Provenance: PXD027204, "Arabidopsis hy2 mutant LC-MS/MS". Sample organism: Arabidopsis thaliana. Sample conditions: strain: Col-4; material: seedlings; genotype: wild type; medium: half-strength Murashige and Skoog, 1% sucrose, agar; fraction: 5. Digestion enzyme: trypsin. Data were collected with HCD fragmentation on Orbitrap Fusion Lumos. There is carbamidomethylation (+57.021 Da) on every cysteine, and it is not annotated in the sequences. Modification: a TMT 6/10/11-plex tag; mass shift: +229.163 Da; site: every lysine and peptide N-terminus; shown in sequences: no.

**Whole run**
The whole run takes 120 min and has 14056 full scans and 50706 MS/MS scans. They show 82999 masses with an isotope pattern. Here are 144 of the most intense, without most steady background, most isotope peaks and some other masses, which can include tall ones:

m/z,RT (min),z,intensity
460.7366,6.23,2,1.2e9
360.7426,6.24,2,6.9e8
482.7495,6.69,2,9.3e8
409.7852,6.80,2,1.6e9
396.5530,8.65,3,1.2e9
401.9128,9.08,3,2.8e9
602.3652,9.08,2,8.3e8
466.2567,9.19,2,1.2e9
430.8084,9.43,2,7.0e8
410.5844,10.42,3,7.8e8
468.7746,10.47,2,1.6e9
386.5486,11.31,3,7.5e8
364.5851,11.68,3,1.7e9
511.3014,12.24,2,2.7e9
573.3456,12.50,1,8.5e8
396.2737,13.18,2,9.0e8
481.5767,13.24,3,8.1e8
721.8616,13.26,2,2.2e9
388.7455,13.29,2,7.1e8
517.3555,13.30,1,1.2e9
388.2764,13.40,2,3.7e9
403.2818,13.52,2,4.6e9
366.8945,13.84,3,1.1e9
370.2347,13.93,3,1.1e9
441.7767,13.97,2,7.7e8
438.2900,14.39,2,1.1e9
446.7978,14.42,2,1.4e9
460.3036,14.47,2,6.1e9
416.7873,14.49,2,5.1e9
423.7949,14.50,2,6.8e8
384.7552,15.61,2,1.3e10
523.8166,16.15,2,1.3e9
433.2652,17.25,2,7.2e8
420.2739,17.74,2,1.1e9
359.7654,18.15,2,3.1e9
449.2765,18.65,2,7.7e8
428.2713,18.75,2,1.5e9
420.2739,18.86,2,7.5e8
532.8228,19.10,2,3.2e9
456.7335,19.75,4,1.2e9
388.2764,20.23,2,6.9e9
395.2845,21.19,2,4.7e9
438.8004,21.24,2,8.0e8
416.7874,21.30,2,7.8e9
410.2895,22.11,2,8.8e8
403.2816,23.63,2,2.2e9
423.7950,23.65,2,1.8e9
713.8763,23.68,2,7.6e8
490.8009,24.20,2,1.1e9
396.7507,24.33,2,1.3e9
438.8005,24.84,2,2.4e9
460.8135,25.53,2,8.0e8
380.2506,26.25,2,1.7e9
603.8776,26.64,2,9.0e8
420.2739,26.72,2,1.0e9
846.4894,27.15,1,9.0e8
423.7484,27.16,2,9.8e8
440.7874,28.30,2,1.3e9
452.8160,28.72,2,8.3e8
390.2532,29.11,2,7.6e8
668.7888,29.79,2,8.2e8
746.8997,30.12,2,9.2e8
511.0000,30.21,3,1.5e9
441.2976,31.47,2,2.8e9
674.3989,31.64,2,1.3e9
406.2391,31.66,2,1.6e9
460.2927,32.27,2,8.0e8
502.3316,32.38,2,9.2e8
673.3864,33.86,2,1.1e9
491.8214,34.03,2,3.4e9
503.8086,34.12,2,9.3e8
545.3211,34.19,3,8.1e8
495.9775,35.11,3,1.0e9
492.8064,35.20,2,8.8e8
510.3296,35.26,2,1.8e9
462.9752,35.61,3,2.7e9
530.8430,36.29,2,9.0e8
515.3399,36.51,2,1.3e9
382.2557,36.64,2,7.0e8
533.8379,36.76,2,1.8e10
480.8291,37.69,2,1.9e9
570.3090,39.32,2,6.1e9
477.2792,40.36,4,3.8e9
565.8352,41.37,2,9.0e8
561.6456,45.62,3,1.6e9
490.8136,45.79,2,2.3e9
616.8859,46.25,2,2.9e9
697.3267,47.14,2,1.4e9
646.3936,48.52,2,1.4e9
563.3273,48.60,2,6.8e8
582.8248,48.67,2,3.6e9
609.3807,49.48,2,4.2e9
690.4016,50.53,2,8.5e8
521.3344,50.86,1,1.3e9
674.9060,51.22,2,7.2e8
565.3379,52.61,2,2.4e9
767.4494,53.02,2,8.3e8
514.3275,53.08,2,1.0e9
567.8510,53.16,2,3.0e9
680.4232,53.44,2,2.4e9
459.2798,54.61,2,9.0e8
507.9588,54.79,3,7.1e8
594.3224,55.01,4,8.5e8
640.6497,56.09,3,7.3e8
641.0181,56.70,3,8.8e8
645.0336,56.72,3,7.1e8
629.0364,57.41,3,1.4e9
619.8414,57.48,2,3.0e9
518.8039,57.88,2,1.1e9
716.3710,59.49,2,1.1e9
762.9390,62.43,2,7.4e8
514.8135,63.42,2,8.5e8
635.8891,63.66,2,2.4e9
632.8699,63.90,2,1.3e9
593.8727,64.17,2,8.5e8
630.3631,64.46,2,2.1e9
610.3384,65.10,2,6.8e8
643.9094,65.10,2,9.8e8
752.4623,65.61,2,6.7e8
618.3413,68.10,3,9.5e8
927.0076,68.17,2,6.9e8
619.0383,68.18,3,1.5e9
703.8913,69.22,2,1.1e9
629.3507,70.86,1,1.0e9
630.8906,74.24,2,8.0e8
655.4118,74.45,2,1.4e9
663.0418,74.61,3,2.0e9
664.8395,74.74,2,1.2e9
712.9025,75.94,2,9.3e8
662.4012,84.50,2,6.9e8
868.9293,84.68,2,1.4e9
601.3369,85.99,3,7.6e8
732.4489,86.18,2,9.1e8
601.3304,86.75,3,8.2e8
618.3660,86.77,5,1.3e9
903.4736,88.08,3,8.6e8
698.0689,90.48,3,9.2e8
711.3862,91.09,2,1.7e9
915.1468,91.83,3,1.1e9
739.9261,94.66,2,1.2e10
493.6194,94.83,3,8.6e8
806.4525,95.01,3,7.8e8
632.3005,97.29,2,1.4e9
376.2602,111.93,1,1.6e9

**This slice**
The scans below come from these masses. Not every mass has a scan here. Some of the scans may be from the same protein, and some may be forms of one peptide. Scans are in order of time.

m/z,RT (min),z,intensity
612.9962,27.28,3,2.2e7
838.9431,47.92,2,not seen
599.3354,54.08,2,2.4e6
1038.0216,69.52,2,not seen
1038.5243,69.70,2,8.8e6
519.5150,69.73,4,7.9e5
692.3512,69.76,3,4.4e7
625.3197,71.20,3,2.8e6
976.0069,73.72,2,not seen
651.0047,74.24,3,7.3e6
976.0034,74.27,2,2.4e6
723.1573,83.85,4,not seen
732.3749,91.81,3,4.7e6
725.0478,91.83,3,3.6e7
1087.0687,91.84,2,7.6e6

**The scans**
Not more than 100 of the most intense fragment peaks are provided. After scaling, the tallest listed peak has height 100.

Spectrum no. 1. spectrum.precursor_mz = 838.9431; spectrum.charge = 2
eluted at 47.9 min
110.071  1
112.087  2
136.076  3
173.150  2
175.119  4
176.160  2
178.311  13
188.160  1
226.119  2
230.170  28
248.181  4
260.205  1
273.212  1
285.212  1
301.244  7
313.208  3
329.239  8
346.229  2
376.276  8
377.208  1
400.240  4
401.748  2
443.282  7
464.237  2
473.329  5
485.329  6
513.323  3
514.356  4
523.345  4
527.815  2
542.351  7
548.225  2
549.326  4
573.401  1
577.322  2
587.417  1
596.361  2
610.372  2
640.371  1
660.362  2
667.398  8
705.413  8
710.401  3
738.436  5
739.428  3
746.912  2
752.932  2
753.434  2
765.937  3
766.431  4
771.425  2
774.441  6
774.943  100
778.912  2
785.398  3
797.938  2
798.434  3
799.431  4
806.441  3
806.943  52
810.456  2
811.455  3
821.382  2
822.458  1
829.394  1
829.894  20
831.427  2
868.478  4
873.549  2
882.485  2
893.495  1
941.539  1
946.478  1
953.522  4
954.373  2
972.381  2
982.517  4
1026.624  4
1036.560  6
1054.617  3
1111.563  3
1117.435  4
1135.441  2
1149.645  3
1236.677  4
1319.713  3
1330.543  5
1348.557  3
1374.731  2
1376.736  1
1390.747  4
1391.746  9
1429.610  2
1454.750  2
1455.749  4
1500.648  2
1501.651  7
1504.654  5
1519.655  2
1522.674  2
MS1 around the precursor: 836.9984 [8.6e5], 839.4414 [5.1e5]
Match: M(+15.99)SIM(+15.99)NTAGSFK - 90%
From: Alpha-glucan phosphorylase 1 (PHS1, Q9LIB2)
Peak identities: whole tag (230.170); y1 (376.276); b1 (377.208); b2-CH4SO (400.240); b2 (464.237); b3-CH4SO (513.323); y2 (523.345); a3 (549.326); b3 (577.322); y3 (610.372); b4-CH4SO (660.362); y4 (667.398); y5 (738.436); prec-CH4SO^2 (806.943); y6-NH3 (822.458); y7 (953.522); y8-CH4SO (1036.560); y9-CH4SO (1149.645); y10-CH4SO (1236.677)

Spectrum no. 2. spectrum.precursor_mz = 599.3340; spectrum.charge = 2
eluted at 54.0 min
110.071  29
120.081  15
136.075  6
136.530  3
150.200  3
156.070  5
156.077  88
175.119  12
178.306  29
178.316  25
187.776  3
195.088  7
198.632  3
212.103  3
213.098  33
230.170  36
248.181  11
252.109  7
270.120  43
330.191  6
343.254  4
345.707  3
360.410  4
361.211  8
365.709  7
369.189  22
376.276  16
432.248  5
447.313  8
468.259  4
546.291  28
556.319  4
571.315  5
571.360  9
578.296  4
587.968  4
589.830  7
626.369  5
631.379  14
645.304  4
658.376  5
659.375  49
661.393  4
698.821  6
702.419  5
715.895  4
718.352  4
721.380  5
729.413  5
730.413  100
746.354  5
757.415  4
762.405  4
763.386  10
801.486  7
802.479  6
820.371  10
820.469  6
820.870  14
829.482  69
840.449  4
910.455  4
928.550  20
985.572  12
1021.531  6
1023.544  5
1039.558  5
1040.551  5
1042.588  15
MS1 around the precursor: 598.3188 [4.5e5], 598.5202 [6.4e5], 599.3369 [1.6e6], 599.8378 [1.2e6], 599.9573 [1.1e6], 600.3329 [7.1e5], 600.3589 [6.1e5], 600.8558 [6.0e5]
Match: MANLAVVGGH - 99%
From: Alpha-glucan phosphorylase 1 (PHS1, Q9LIB2)
Peak identities: H immonium (110.071); y1 (156.077); y2-H2O (195.088); y2 (213.098); whole tag (230.170); y3-H2O (252.109); y3 (270.120); b1 (361.211); y4 (369.189); b2 (432.248); y5 (468.259); b3 (546.291); a4 (631.379); b4 (659.375); a5 (702.419); b5 (730.413); a6 (801.486); b6 (829.482); b7 (928.550); b8 (985.572); b9 (1042.588)

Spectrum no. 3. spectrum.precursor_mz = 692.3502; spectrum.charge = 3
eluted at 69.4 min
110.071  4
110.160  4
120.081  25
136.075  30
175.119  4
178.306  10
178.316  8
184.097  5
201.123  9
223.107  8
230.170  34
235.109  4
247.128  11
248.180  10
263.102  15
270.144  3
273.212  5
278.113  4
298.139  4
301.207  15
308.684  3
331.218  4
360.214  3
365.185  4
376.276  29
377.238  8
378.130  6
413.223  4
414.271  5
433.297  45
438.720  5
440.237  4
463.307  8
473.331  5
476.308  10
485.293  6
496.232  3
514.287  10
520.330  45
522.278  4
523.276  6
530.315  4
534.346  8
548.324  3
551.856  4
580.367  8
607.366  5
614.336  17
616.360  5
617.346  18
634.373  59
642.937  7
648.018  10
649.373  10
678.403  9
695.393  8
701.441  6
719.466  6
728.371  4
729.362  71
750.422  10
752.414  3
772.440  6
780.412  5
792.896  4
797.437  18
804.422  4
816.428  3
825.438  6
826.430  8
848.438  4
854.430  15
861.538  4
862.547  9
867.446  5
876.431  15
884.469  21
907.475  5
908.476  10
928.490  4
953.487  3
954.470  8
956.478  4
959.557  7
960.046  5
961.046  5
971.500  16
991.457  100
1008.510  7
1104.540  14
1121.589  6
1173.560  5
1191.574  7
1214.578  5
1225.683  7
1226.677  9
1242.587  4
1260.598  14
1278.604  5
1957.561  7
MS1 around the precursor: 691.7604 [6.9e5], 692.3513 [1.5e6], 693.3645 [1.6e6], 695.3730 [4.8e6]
Match: APSEDFDLSSYNSGK - 99%
From: Alpha-glucan phosphorylase 1 (PHS1, Q9LIB2)
Peak identities: F immonium (120.081); Y immonium (136.075); internal LS (201.123); whole tag (230.170); internal DF-CO (235.109); internal DF (263.102); a1 (273.212); internal YN (278.113); b1 (301.207); y4-H2O^2 (308.684); y1 (376.276); internal DFD (378.130); y2 (433.297); b3 (485.293); y3 (520.330); b4 (614.336); y4-H2O (616.360); y4-NH3 (617.346); y4 (634.373); b5 (729.362); y5-NH3 (780.412); y5 (797.437); a6 (848.438); y6-NH3 (867.446); b6 (876.431); y6 (884.469); y7-H2O (953.487); y7-NH3 (954.470); y7 (971.500); b7 (991.457); b8 (1104.540); b9-H2O (1173.560); b9 (1191.574); b10-H2O (1260.598); b10 (1278.604)

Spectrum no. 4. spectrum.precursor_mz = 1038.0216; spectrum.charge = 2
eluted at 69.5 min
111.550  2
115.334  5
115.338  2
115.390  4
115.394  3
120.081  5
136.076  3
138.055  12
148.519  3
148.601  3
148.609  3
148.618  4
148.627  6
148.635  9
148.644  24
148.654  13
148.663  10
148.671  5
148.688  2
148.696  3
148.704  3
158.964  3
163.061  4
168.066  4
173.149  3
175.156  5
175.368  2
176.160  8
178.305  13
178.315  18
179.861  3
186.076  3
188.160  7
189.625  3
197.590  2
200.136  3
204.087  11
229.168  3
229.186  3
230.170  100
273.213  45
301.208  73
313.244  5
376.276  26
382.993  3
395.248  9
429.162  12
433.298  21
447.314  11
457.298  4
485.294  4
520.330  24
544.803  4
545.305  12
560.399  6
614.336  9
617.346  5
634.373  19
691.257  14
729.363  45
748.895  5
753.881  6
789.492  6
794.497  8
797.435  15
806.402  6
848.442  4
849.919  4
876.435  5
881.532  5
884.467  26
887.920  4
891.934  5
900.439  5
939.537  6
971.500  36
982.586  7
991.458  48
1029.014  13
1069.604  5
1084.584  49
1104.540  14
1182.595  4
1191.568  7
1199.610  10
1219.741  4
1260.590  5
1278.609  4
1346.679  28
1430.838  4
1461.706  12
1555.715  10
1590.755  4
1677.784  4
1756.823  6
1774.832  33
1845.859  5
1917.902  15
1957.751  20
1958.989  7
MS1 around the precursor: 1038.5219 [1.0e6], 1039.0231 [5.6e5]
Same neutral mass as scan 3, at another charge and at about the same time. Recurring here: that scan's b10, y1, y2, y3, y4, y5, y6 and y7.
Match: APSEDFDLSSYNSGK - 99%
From: Alpha-glucan phosphorylase 1 (PHS1, Q9LIB2)
Peak identities: F immonium (120.081); Y immonium (136.076); whole tag (230.170); a1 (273.213); b1 (301.208); y1 (376.276); internal PSED (429.162); y2 (433.298); a3 (457.298); b3 (485.294); y3 (520.330); b4 (614.336); y4-NH3 (617.346); y4 (634.373); internal PSEDFD (691.257); b5 (729.363); y5 (797.435); a6 (848.442); b6 (876.435); y6 (884.467); y14^2 (887.920); y7 (971.500); b7 (991.458); prec-H2O^2 (1029.014); y8 (1084.584); b8 (1104.540); y9-NH3 (1182.595); b9 (1191.568); y9 (1199.610); b10-H2O (1260.590); b10 (1278.609); y10 (1346.679); y11 (1461.706); b12 (1555.715); y12 (1590.755); y13 (1677.784); y14-H2O (1756.823); y14 (1774.832)

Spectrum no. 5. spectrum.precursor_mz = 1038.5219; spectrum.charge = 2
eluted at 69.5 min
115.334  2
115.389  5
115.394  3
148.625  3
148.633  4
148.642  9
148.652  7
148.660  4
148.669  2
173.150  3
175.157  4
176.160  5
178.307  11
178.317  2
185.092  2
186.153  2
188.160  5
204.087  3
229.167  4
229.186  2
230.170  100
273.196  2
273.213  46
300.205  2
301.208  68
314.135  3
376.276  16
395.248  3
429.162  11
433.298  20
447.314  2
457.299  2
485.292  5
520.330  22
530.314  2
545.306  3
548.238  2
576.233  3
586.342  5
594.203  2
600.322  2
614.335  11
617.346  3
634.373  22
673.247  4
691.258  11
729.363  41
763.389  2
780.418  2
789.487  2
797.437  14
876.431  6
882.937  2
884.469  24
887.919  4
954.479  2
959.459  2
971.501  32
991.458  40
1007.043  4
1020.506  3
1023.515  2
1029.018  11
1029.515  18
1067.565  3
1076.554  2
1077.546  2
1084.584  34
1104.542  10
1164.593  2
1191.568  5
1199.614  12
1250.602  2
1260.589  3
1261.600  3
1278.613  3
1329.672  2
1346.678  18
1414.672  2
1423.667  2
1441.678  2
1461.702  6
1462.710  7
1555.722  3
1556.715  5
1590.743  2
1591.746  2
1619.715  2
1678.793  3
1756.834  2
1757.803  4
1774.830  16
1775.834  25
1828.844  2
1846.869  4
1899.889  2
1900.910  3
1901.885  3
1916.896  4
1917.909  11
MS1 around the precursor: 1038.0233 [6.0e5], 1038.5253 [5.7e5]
Match: APSEDFDLSSYNSGK with an M+1 precursor - 99%
From: Alpha-glucan phosphorylase 1 (PHS1, Q9LIB2)
Peak identities: internal PS (185.092); whole tag (230.170); a1 (273.213); b1 (301.208); internal PSE (314.135); y1 (376.276); internal PSED (429.162); y2 (433.298); a3 (457.299); b3 (485.292); y3 (520.330); internal PSEDF (576.233); a4 (586.342); b4 (614.335); y4-NH3 (617.346); y4 (634.373); internal PSEDFD (691.258); b5 (729.363); y5 (797.437); b6 (876.431); y6 (884.469); y14^2 (887.919); y7-NH3 (954.479); y7 (971.501); b7 (991.458); prec-H2O^2 (1029.018); prec-NH3^2 (1029.515); y8-NH3 (1067.565); a8 (1076.554); y8 (1084.584); b8 (1104.542); b9 (1191.568); y9 (1199.614); b10-H2O (1260.589); b10-H2O iso1 (1261.600); b10 (1278.613); y10 (1346.678); b11-H2O (1423.667); b11 (1441.678); y11 (1461.702); y11 iso1 (1462.710); b12 (1555.722); b12 iso1 (1556.715); y12 (1590.743); y12 iso1 (1591.746); y14-H2O (1756.834); y14-NH3 (1757.803); y14 (1774.830); y14 iso1 (1775.834)

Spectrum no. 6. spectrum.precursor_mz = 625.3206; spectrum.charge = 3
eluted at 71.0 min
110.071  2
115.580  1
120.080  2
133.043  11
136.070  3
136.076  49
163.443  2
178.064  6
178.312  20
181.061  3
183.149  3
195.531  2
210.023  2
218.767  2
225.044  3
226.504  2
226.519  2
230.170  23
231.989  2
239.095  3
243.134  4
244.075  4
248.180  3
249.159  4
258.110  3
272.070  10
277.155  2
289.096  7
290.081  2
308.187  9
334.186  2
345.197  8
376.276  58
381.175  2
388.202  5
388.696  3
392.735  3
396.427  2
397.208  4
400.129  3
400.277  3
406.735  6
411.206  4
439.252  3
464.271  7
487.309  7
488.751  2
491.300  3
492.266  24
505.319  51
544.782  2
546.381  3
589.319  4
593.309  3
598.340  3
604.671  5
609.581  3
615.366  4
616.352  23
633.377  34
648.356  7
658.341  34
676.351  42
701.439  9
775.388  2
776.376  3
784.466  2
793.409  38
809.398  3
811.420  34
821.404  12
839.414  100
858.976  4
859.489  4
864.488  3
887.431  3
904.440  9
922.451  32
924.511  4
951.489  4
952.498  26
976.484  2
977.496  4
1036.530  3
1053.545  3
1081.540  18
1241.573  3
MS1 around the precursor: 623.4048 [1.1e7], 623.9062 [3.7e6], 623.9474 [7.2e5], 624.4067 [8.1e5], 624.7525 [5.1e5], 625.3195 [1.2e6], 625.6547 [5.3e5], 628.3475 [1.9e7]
Match: DFPSYIECQEK - 99%
From: Alpha-glucan phosphorylase 1 (PHS1, Q9LIB2)
Peak identities: F immonium (120.080); C(cam) immonium (133.043); Y immonium (136.076); whole tag (230.170); internal IE (243.134); internal YI-CO (249.159); internal QE (258.110); internal EC-H2O (272.070); internal YI (277.155); internal CQ (289.096); internal EC (290.081); y3-H2O^2 (308.187); b1 (345.197); y1 (376.276); y4-H2O^2 (388.202); y4-NH3^2 (388.696); y4^2 (397.208); a2 (464.271); y2-H2O (487.309); b2 (492.266); y2 (505.319); b3 (589.319); y3-H2O (615.366); y3-NH3 (616.352); y3 (633.377); a4 (648.356); b4-H2O (658.341); b4 (676.351); y4-NH3 (776.376); y4 (793.409); a5 (811.420); b5-H2O (821.404); b5 (839.414); y5-H2O (904.440); y5 (922.451); b6 (952.498); a7 (1053.545); b7 (1081.540); b8 (1241.573)

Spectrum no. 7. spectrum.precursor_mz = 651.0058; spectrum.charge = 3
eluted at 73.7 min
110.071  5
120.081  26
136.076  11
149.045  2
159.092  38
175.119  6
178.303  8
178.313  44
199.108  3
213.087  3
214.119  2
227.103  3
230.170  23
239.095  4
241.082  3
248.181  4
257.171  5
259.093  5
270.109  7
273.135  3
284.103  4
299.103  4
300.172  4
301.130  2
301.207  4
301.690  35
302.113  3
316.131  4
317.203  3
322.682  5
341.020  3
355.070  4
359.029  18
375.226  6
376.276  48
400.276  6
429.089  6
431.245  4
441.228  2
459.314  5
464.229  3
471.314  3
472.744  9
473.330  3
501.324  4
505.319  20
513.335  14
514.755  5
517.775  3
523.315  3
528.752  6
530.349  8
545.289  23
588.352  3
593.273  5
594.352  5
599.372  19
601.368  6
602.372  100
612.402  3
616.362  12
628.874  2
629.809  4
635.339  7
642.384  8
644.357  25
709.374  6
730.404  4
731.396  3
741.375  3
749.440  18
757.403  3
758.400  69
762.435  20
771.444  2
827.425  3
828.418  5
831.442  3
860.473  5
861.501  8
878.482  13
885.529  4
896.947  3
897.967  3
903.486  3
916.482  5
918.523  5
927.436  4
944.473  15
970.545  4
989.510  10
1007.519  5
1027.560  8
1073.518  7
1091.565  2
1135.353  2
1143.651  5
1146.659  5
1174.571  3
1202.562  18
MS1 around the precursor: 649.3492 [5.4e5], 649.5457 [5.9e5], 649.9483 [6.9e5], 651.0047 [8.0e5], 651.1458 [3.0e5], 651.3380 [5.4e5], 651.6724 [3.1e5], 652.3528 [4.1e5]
Match: SGGNVNWEEFPEK - 99%
From: Alpha-glucan phosphorylase 1 (PHS1, Q9LIB2)
Peak identities: F immonium (120.081); W immonium (159.092); internal PE-CO (199.108); internal NV (214.119); internal PE (227.103); whole tag (230.170); internal EE-H2O (241.082); internal EE (259.093); internal NW-CO (273.135); internal NW (301.130); y3^2 (301.690); internal WE (316.131); b1 (317.203); y4^2 (375.226); y1 (376.276); b3 (431.245); y2 (505.319); b4 (545.289); y3 (602.372); a5 (616.362); b5 (644.357); a6 (730.404); b6-NH3 (741.375); y4 (749.440); b6 (758.400); y5-H2O (860.473); y5 (878.482); a7 (916.482); b7 (944.473); y6-H2O (989.510); y6 (1007.519); b8 (1073.518); a9 (1174.571); b9 (1202.562)

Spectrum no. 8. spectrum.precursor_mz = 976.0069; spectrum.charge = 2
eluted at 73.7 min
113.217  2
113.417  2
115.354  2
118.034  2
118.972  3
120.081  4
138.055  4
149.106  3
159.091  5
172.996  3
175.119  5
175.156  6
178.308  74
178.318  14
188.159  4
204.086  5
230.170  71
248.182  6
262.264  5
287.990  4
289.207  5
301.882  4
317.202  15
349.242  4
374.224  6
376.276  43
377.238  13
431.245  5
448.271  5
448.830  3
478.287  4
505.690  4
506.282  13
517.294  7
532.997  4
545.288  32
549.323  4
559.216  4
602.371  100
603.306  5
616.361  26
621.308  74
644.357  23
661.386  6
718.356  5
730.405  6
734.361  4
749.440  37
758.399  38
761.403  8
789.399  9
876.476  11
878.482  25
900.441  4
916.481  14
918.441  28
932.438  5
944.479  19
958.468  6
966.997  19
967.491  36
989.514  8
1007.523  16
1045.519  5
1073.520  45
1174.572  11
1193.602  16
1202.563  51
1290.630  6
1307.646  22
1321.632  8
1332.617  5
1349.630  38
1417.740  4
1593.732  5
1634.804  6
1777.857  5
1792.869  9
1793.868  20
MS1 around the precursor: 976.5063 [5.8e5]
Same neutral mass as scan 7, at another charge and at about the same time. Shared peaks include scan 7's b7, b8, b9, y1, y3, y4, y5 and y6.
Match: SGGNVNWEEFPEK - 99%
From: Alpha-glucan phosphorylase 1 (PHS1, Q9LIB2)
Peak identities: F immonium (120.081); W immonium (159.091); whole tag (230.170); a1 (289.207); b1 (317.202); b2 (374.224); y1 (376.276); b3 (431.245); a4 (517.294); b4 (545.288); internal NWEE (559.216); y3 (602.371); a5 (616.361); b5 (644.357); a6 (730.405); y4 (749.440); b6 (758.399); y11^2 (789.399); y5 (878.482); a7 (916.481); b7 (944.479); prec-H2O^2 (966.997); prec-NH3^2 (967.491); y6-H2O (989.514); y6 (1007.523); b8 (1073.520); a9 (1174.572); y7 (1193.602); b9 (1202.563); y8-NH3 (1290.630); y8 (1307.646); a10 (1321.632); b10-NH3 (1332.617); b10 (1349.630); y12 (1634.804)

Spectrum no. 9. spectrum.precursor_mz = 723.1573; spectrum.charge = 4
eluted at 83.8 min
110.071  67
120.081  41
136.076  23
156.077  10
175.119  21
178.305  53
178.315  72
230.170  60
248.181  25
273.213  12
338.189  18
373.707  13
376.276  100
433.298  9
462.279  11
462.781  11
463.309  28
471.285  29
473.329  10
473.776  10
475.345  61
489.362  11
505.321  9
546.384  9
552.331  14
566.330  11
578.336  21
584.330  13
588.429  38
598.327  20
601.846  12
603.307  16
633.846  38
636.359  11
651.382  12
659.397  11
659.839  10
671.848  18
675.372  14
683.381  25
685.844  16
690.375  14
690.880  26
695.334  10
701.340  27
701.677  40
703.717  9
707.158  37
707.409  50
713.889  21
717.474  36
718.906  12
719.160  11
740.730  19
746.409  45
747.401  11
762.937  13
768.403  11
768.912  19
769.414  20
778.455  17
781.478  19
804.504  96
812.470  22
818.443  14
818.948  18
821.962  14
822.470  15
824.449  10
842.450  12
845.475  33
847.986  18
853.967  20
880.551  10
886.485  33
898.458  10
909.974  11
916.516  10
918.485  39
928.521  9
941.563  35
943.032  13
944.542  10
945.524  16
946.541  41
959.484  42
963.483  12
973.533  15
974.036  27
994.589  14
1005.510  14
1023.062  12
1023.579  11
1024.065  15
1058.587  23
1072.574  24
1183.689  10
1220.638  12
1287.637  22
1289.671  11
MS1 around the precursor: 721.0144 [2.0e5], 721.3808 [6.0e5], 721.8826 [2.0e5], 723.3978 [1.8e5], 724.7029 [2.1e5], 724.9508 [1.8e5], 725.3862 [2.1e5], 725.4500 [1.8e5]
Match: M(+15.99)ANLAVVGGHAVNGVAEIHSEIVK - 99%
From: Alpha-glucan phosphorylase 1 (PHS1, Q9LIB2)
Peak identities: H immonium (110.071); whole tag (230.170); y1 (376.276); y6-H2O^2 (462.279); y6-H2O^2 iso1 (462.781); y6^2 (471.285); y2 (475.345); y3 (588.429); b10^2 (598.327); b11^2 (633.846); b4 (675.372); b12^2 (683.381); prec-CH4SO^4 (707.158); prec-CH4SO^4 iso1 (707.409); y4 (717.474); prec-NH3^4 (718.906); prec-NH3^4 iso1 (719.160); b5 (746.409); y12^2 (762.937); b14^2 (768.912); b14^2 iso1 (769.414); b6-CH4SO (781.478); y5 (804.504); y13^2 (812.470); b15^2 (818.443); b15^2 iso1 (818.948); b6 (845.475); y14^2 (847.986); b16^2 (853.967); b7-CH4SO (880.551); b17-NH3^2 (909.974); y15^2 (916.516); b17^2 (918.485); y6 (941.563); b7 (944.542); y17^2 (973.533); y17^2 iso1 (974.036); b9-CH4SO (994.589); b9 (1058.587); y8 (1183.689)

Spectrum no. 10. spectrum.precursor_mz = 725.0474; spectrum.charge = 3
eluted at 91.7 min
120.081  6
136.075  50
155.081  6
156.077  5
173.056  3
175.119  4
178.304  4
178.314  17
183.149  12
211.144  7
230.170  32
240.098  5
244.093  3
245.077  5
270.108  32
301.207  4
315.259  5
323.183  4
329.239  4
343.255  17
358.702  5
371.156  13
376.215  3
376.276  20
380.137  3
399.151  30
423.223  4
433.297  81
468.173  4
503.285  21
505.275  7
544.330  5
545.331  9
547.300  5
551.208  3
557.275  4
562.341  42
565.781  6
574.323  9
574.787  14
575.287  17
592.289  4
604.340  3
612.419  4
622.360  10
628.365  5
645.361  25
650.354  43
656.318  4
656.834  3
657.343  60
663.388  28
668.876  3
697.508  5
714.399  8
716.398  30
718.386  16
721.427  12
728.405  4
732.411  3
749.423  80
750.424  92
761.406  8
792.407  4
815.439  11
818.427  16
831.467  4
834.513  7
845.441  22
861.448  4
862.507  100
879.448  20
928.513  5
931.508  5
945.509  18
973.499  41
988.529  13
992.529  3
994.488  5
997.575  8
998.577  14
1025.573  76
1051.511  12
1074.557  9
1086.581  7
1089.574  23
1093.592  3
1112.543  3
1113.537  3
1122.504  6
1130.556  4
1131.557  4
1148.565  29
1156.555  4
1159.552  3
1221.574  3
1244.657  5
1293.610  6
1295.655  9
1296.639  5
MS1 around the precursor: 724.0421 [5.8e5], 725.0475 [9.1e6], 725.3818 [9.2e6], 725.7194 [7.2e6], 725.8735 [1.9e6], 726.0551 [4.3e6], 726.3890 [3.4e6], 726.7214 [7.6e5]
Match: ICFVLYPGDESTEGK - 99%
From: Alpha-glucan phosphorylase 1 (PHS1, Q9LIB2)
Peak identities: F immonium (120.081); Y immonium (136.075); internal PG (155.081); internal GD (173.056); whole tag (230.170); internal DE (245.077); internal PGD (270.108); a1 (315.259); b1 (343.255); y1 (376.276); internal PGDE (399.151); y2 (433.297); b2 (503.285); y3-H2O (544.330); y3 (562.341); y9-H2O^2 (565.781); y9^2 (574.787); y9^2 iso1 (575.287); a3 (622.360); b3 (650.354); y10^2 (656.318); y4 (663.388); a4 (721.427); y5-H2O (732.411); b4 (749.423); y5 (750.424); a5 (834.513); y6-H2O (861.448); b5 (862.507); y7 (994.488); a6 (997.575); b6 (1025.573); y8 (1051.511); y9-H2O (1130.556); y9-H2O iso1 (1131.557); y9 (1148.565); y10-H2O (1293.610)
Likely co-fragmented peptide: ICAAAEQIPLSSLVM(+15.99)GNR/3 at m/z 725.72, with y1 (175.119); b3 (574.323); y5 (592.289); b4 (645.361); b5 (716.398); y7 (792.407); b6 (845.441); b7 (973.499); b8 (1086.581); y10 (1089.574)

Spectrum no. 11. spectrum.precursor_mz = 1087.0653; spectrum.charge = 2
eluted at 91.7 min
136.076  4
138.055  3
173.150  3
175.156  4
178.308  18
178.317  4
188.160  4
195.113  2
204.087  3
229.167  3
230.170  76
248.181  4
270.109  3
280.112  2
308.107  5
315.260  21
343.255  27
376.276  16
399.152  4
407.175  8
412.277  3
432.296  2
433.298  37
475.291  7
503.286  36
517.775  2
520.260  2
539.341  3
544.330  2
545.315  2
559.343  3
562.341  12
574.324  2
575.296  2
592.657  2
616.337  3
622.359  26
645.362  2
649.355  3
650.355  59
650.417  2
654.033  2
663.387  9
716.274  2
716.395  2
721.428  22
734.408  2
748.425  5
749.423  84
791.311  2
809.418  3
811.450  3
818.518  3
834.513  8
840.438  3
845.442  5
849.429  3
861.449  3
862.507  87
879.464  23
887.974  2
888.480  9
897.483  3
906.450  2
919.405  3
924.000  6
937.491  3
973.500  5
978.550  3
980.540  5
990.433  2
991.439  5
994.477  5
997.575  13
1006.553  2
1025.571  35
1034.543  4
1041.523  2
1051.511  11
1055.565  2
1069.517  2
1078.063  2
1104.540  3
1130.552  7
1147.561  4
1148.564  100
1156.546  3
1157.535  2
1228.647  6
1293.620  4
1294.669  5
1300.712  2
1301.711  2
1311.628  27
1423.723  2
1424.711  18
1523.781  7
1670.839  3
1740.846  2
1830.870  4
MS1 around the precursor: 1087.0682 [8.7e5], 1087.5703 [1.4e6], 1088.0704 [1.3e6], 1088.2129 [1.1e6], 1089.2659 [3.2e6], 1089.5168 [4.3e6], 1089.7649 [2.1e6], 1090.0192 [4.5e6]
Same neutral mass as scan 10, at another charge and at about the same time. Recurring here: that scan's b5, b6, y1, y2, y3, y4, y8 and y9.
Match: ICFVLYPGDESTEGK - 99%
From: Alpha-glucan phosphorylase 1 (PHS1, Q9LIB2)
Peak identities: Y immonium (136.076); whole tag (230.170); internal PGD (270.109); internal CF-CO (280.112); internal CF (308.107); a1 (315.260); b1 (343.255); y1 (376.276); internal PGDE (399.152); internal CFV (407.175); y2 (433.298); a2 (475.291); b2 (503.286); internal CFVL (520.260); y3-H2O (544.330); y3-NH3 (545.315); y3 (562.341); a3 (622.359); b3 (650.355); y4 (663.387); a4 (721.428); b4 (749.423); a5 (834.513); y6-H2O (861.449); b5 (862.507); y6 (879.464); a6 (997.575); b6 (1025.571); y8 (1051.511); prec-H2O^2 (1078.063); y9-H2O (1130.552); y9 (1148.564); y10-H2O (1293.620); b9 (1294.669); y10 (1311.628); b10 (1423.723); y11 (1424.711); y12 (1523.781); y13 (1670.839); b13 (1740.846); y14 (1830.870)

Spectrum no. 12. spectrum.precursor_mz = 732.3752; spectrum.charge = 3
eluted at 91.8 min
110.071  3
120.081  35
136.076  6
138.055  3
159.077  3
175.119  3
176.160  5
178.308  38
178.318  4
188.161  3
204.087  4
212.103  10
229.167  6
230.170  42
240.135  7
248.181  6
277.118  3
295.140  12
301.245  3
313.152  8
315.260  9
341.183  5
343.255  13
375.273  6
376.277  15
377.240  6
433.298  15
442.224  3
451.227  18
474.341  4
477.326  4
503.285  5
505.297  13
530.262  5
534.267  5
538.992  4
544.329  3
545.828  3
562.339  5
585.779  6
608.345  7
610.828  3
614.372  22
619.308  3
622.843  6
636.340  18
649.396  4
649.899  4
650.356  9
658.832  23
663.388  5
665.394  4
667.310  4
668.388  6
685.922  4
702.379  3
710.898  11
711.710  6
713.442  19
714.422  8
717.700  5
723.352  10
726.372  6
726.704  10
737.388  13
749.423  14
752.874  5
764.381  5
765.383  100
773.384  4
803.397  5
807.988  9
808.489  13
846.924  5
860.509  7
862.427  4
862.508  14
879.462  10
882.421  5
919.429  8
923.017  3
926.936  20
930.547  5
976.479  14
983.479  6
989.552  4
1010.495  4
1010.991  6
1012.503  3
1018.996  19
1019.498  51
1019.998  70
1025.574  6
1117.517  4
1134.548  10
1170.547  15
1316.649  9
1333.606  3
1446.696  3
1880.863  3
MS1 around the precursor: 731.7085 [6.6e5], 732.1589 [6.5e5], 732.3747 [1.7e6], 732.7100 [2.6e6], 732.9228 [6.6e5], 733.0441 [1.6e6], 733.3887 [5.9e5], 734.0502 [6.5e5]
Relative to scan 10, the neutral mass is about 21.98 Da heavier. Shared peaks include scan 10's b3, b4, b5, b6, y1, y2, y3 and y4. Moved by the same mass, divided by the ion's charge: scan 10's y9 to 1170.547, y9^2 to 585.779, y10^2 to 667.310.
Match: ICFVLYPGDESTEGK, carrying a sodium ion in place of a proton (+21.982 Da) at an undetermined site - 90%
From: Alpha-glucan phosphorylase 1 (PHS1, Q9LIB2)
Peak identities: F immonium (120.081); Y immonium (136.076); whole tag (230.170); a1 (315.260); b1 (343.255); y1 (376.277); y2 (433.298); b2 (503.285); y3-H2O (544.329); y3 (562.339); y9^2 (585.779); b3 (650.356); y4 (663.388); y10^2 (667.310); prec-H2O^3 (726.372); prec-NH3^3 (726.704); b4 (749.423); y12-H2O^2 (764.381); y12^2 (773.384); y13^2 (846.924); b5 (862.508); y6 (879.462); y14^2 (926.936); b6 (1025.574); y9 (1170.547); b9 (1316.649); y10 (1333.606); y11 (1446.696)

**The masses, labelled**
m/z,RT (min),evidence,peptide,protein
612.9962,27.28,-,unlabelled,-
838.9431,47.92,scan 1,M(+15.99)SIM(+15.99)NTAGSFK,PHS1
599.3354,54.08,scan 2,MANLAVVGGH,PHS1
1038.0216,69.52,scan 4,APSEDFDLSSYNSGK,PHS1
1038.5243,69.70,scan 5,APSEDFDLSSYNSGK with an M+1 precursor,PHS1
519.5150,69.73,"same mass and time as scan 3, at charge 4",APSEDFDLSSYNSGK,PHS1
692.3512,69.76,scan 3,APSEDFDLSSYNSGK,PHS1
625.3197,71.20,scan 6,DFPSYIECQEK,PHS1
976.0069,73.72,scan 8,SGGNVNWEEFPEK,PHS1
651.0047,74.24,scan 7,SGGNVNWEEFPEK,PHS1
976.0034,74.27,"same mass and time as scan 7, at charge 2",SGGNVNWEEFPEK,PHS1
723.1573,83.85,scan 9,M(+15.99)ANLAVVGGHAVNGVAEIHSEIVK,PHS1
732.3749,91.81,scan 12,"ICFVLYPGDESTEGK and a sodium ion in place of a proton (+21.982 Da), position not fixed by the fragments",PHS1
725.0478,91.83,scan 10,ICFVLYPGDESTEGK,PHS1
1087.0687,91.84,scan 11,ICFVLYPGDESTEGK,PHS1

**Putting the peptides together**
- Scans 1, 2, 3, 4, 5, 6, 7, 8, 9, 10, 11 and 12: 7 peptides of Alpha-glucan phosphorylase 1 (PHS1, Q9LIB2). These scans cover residues 318-332, 346-360, 386-398, 564-587, 905-915 and 929-939 of its 962 residues.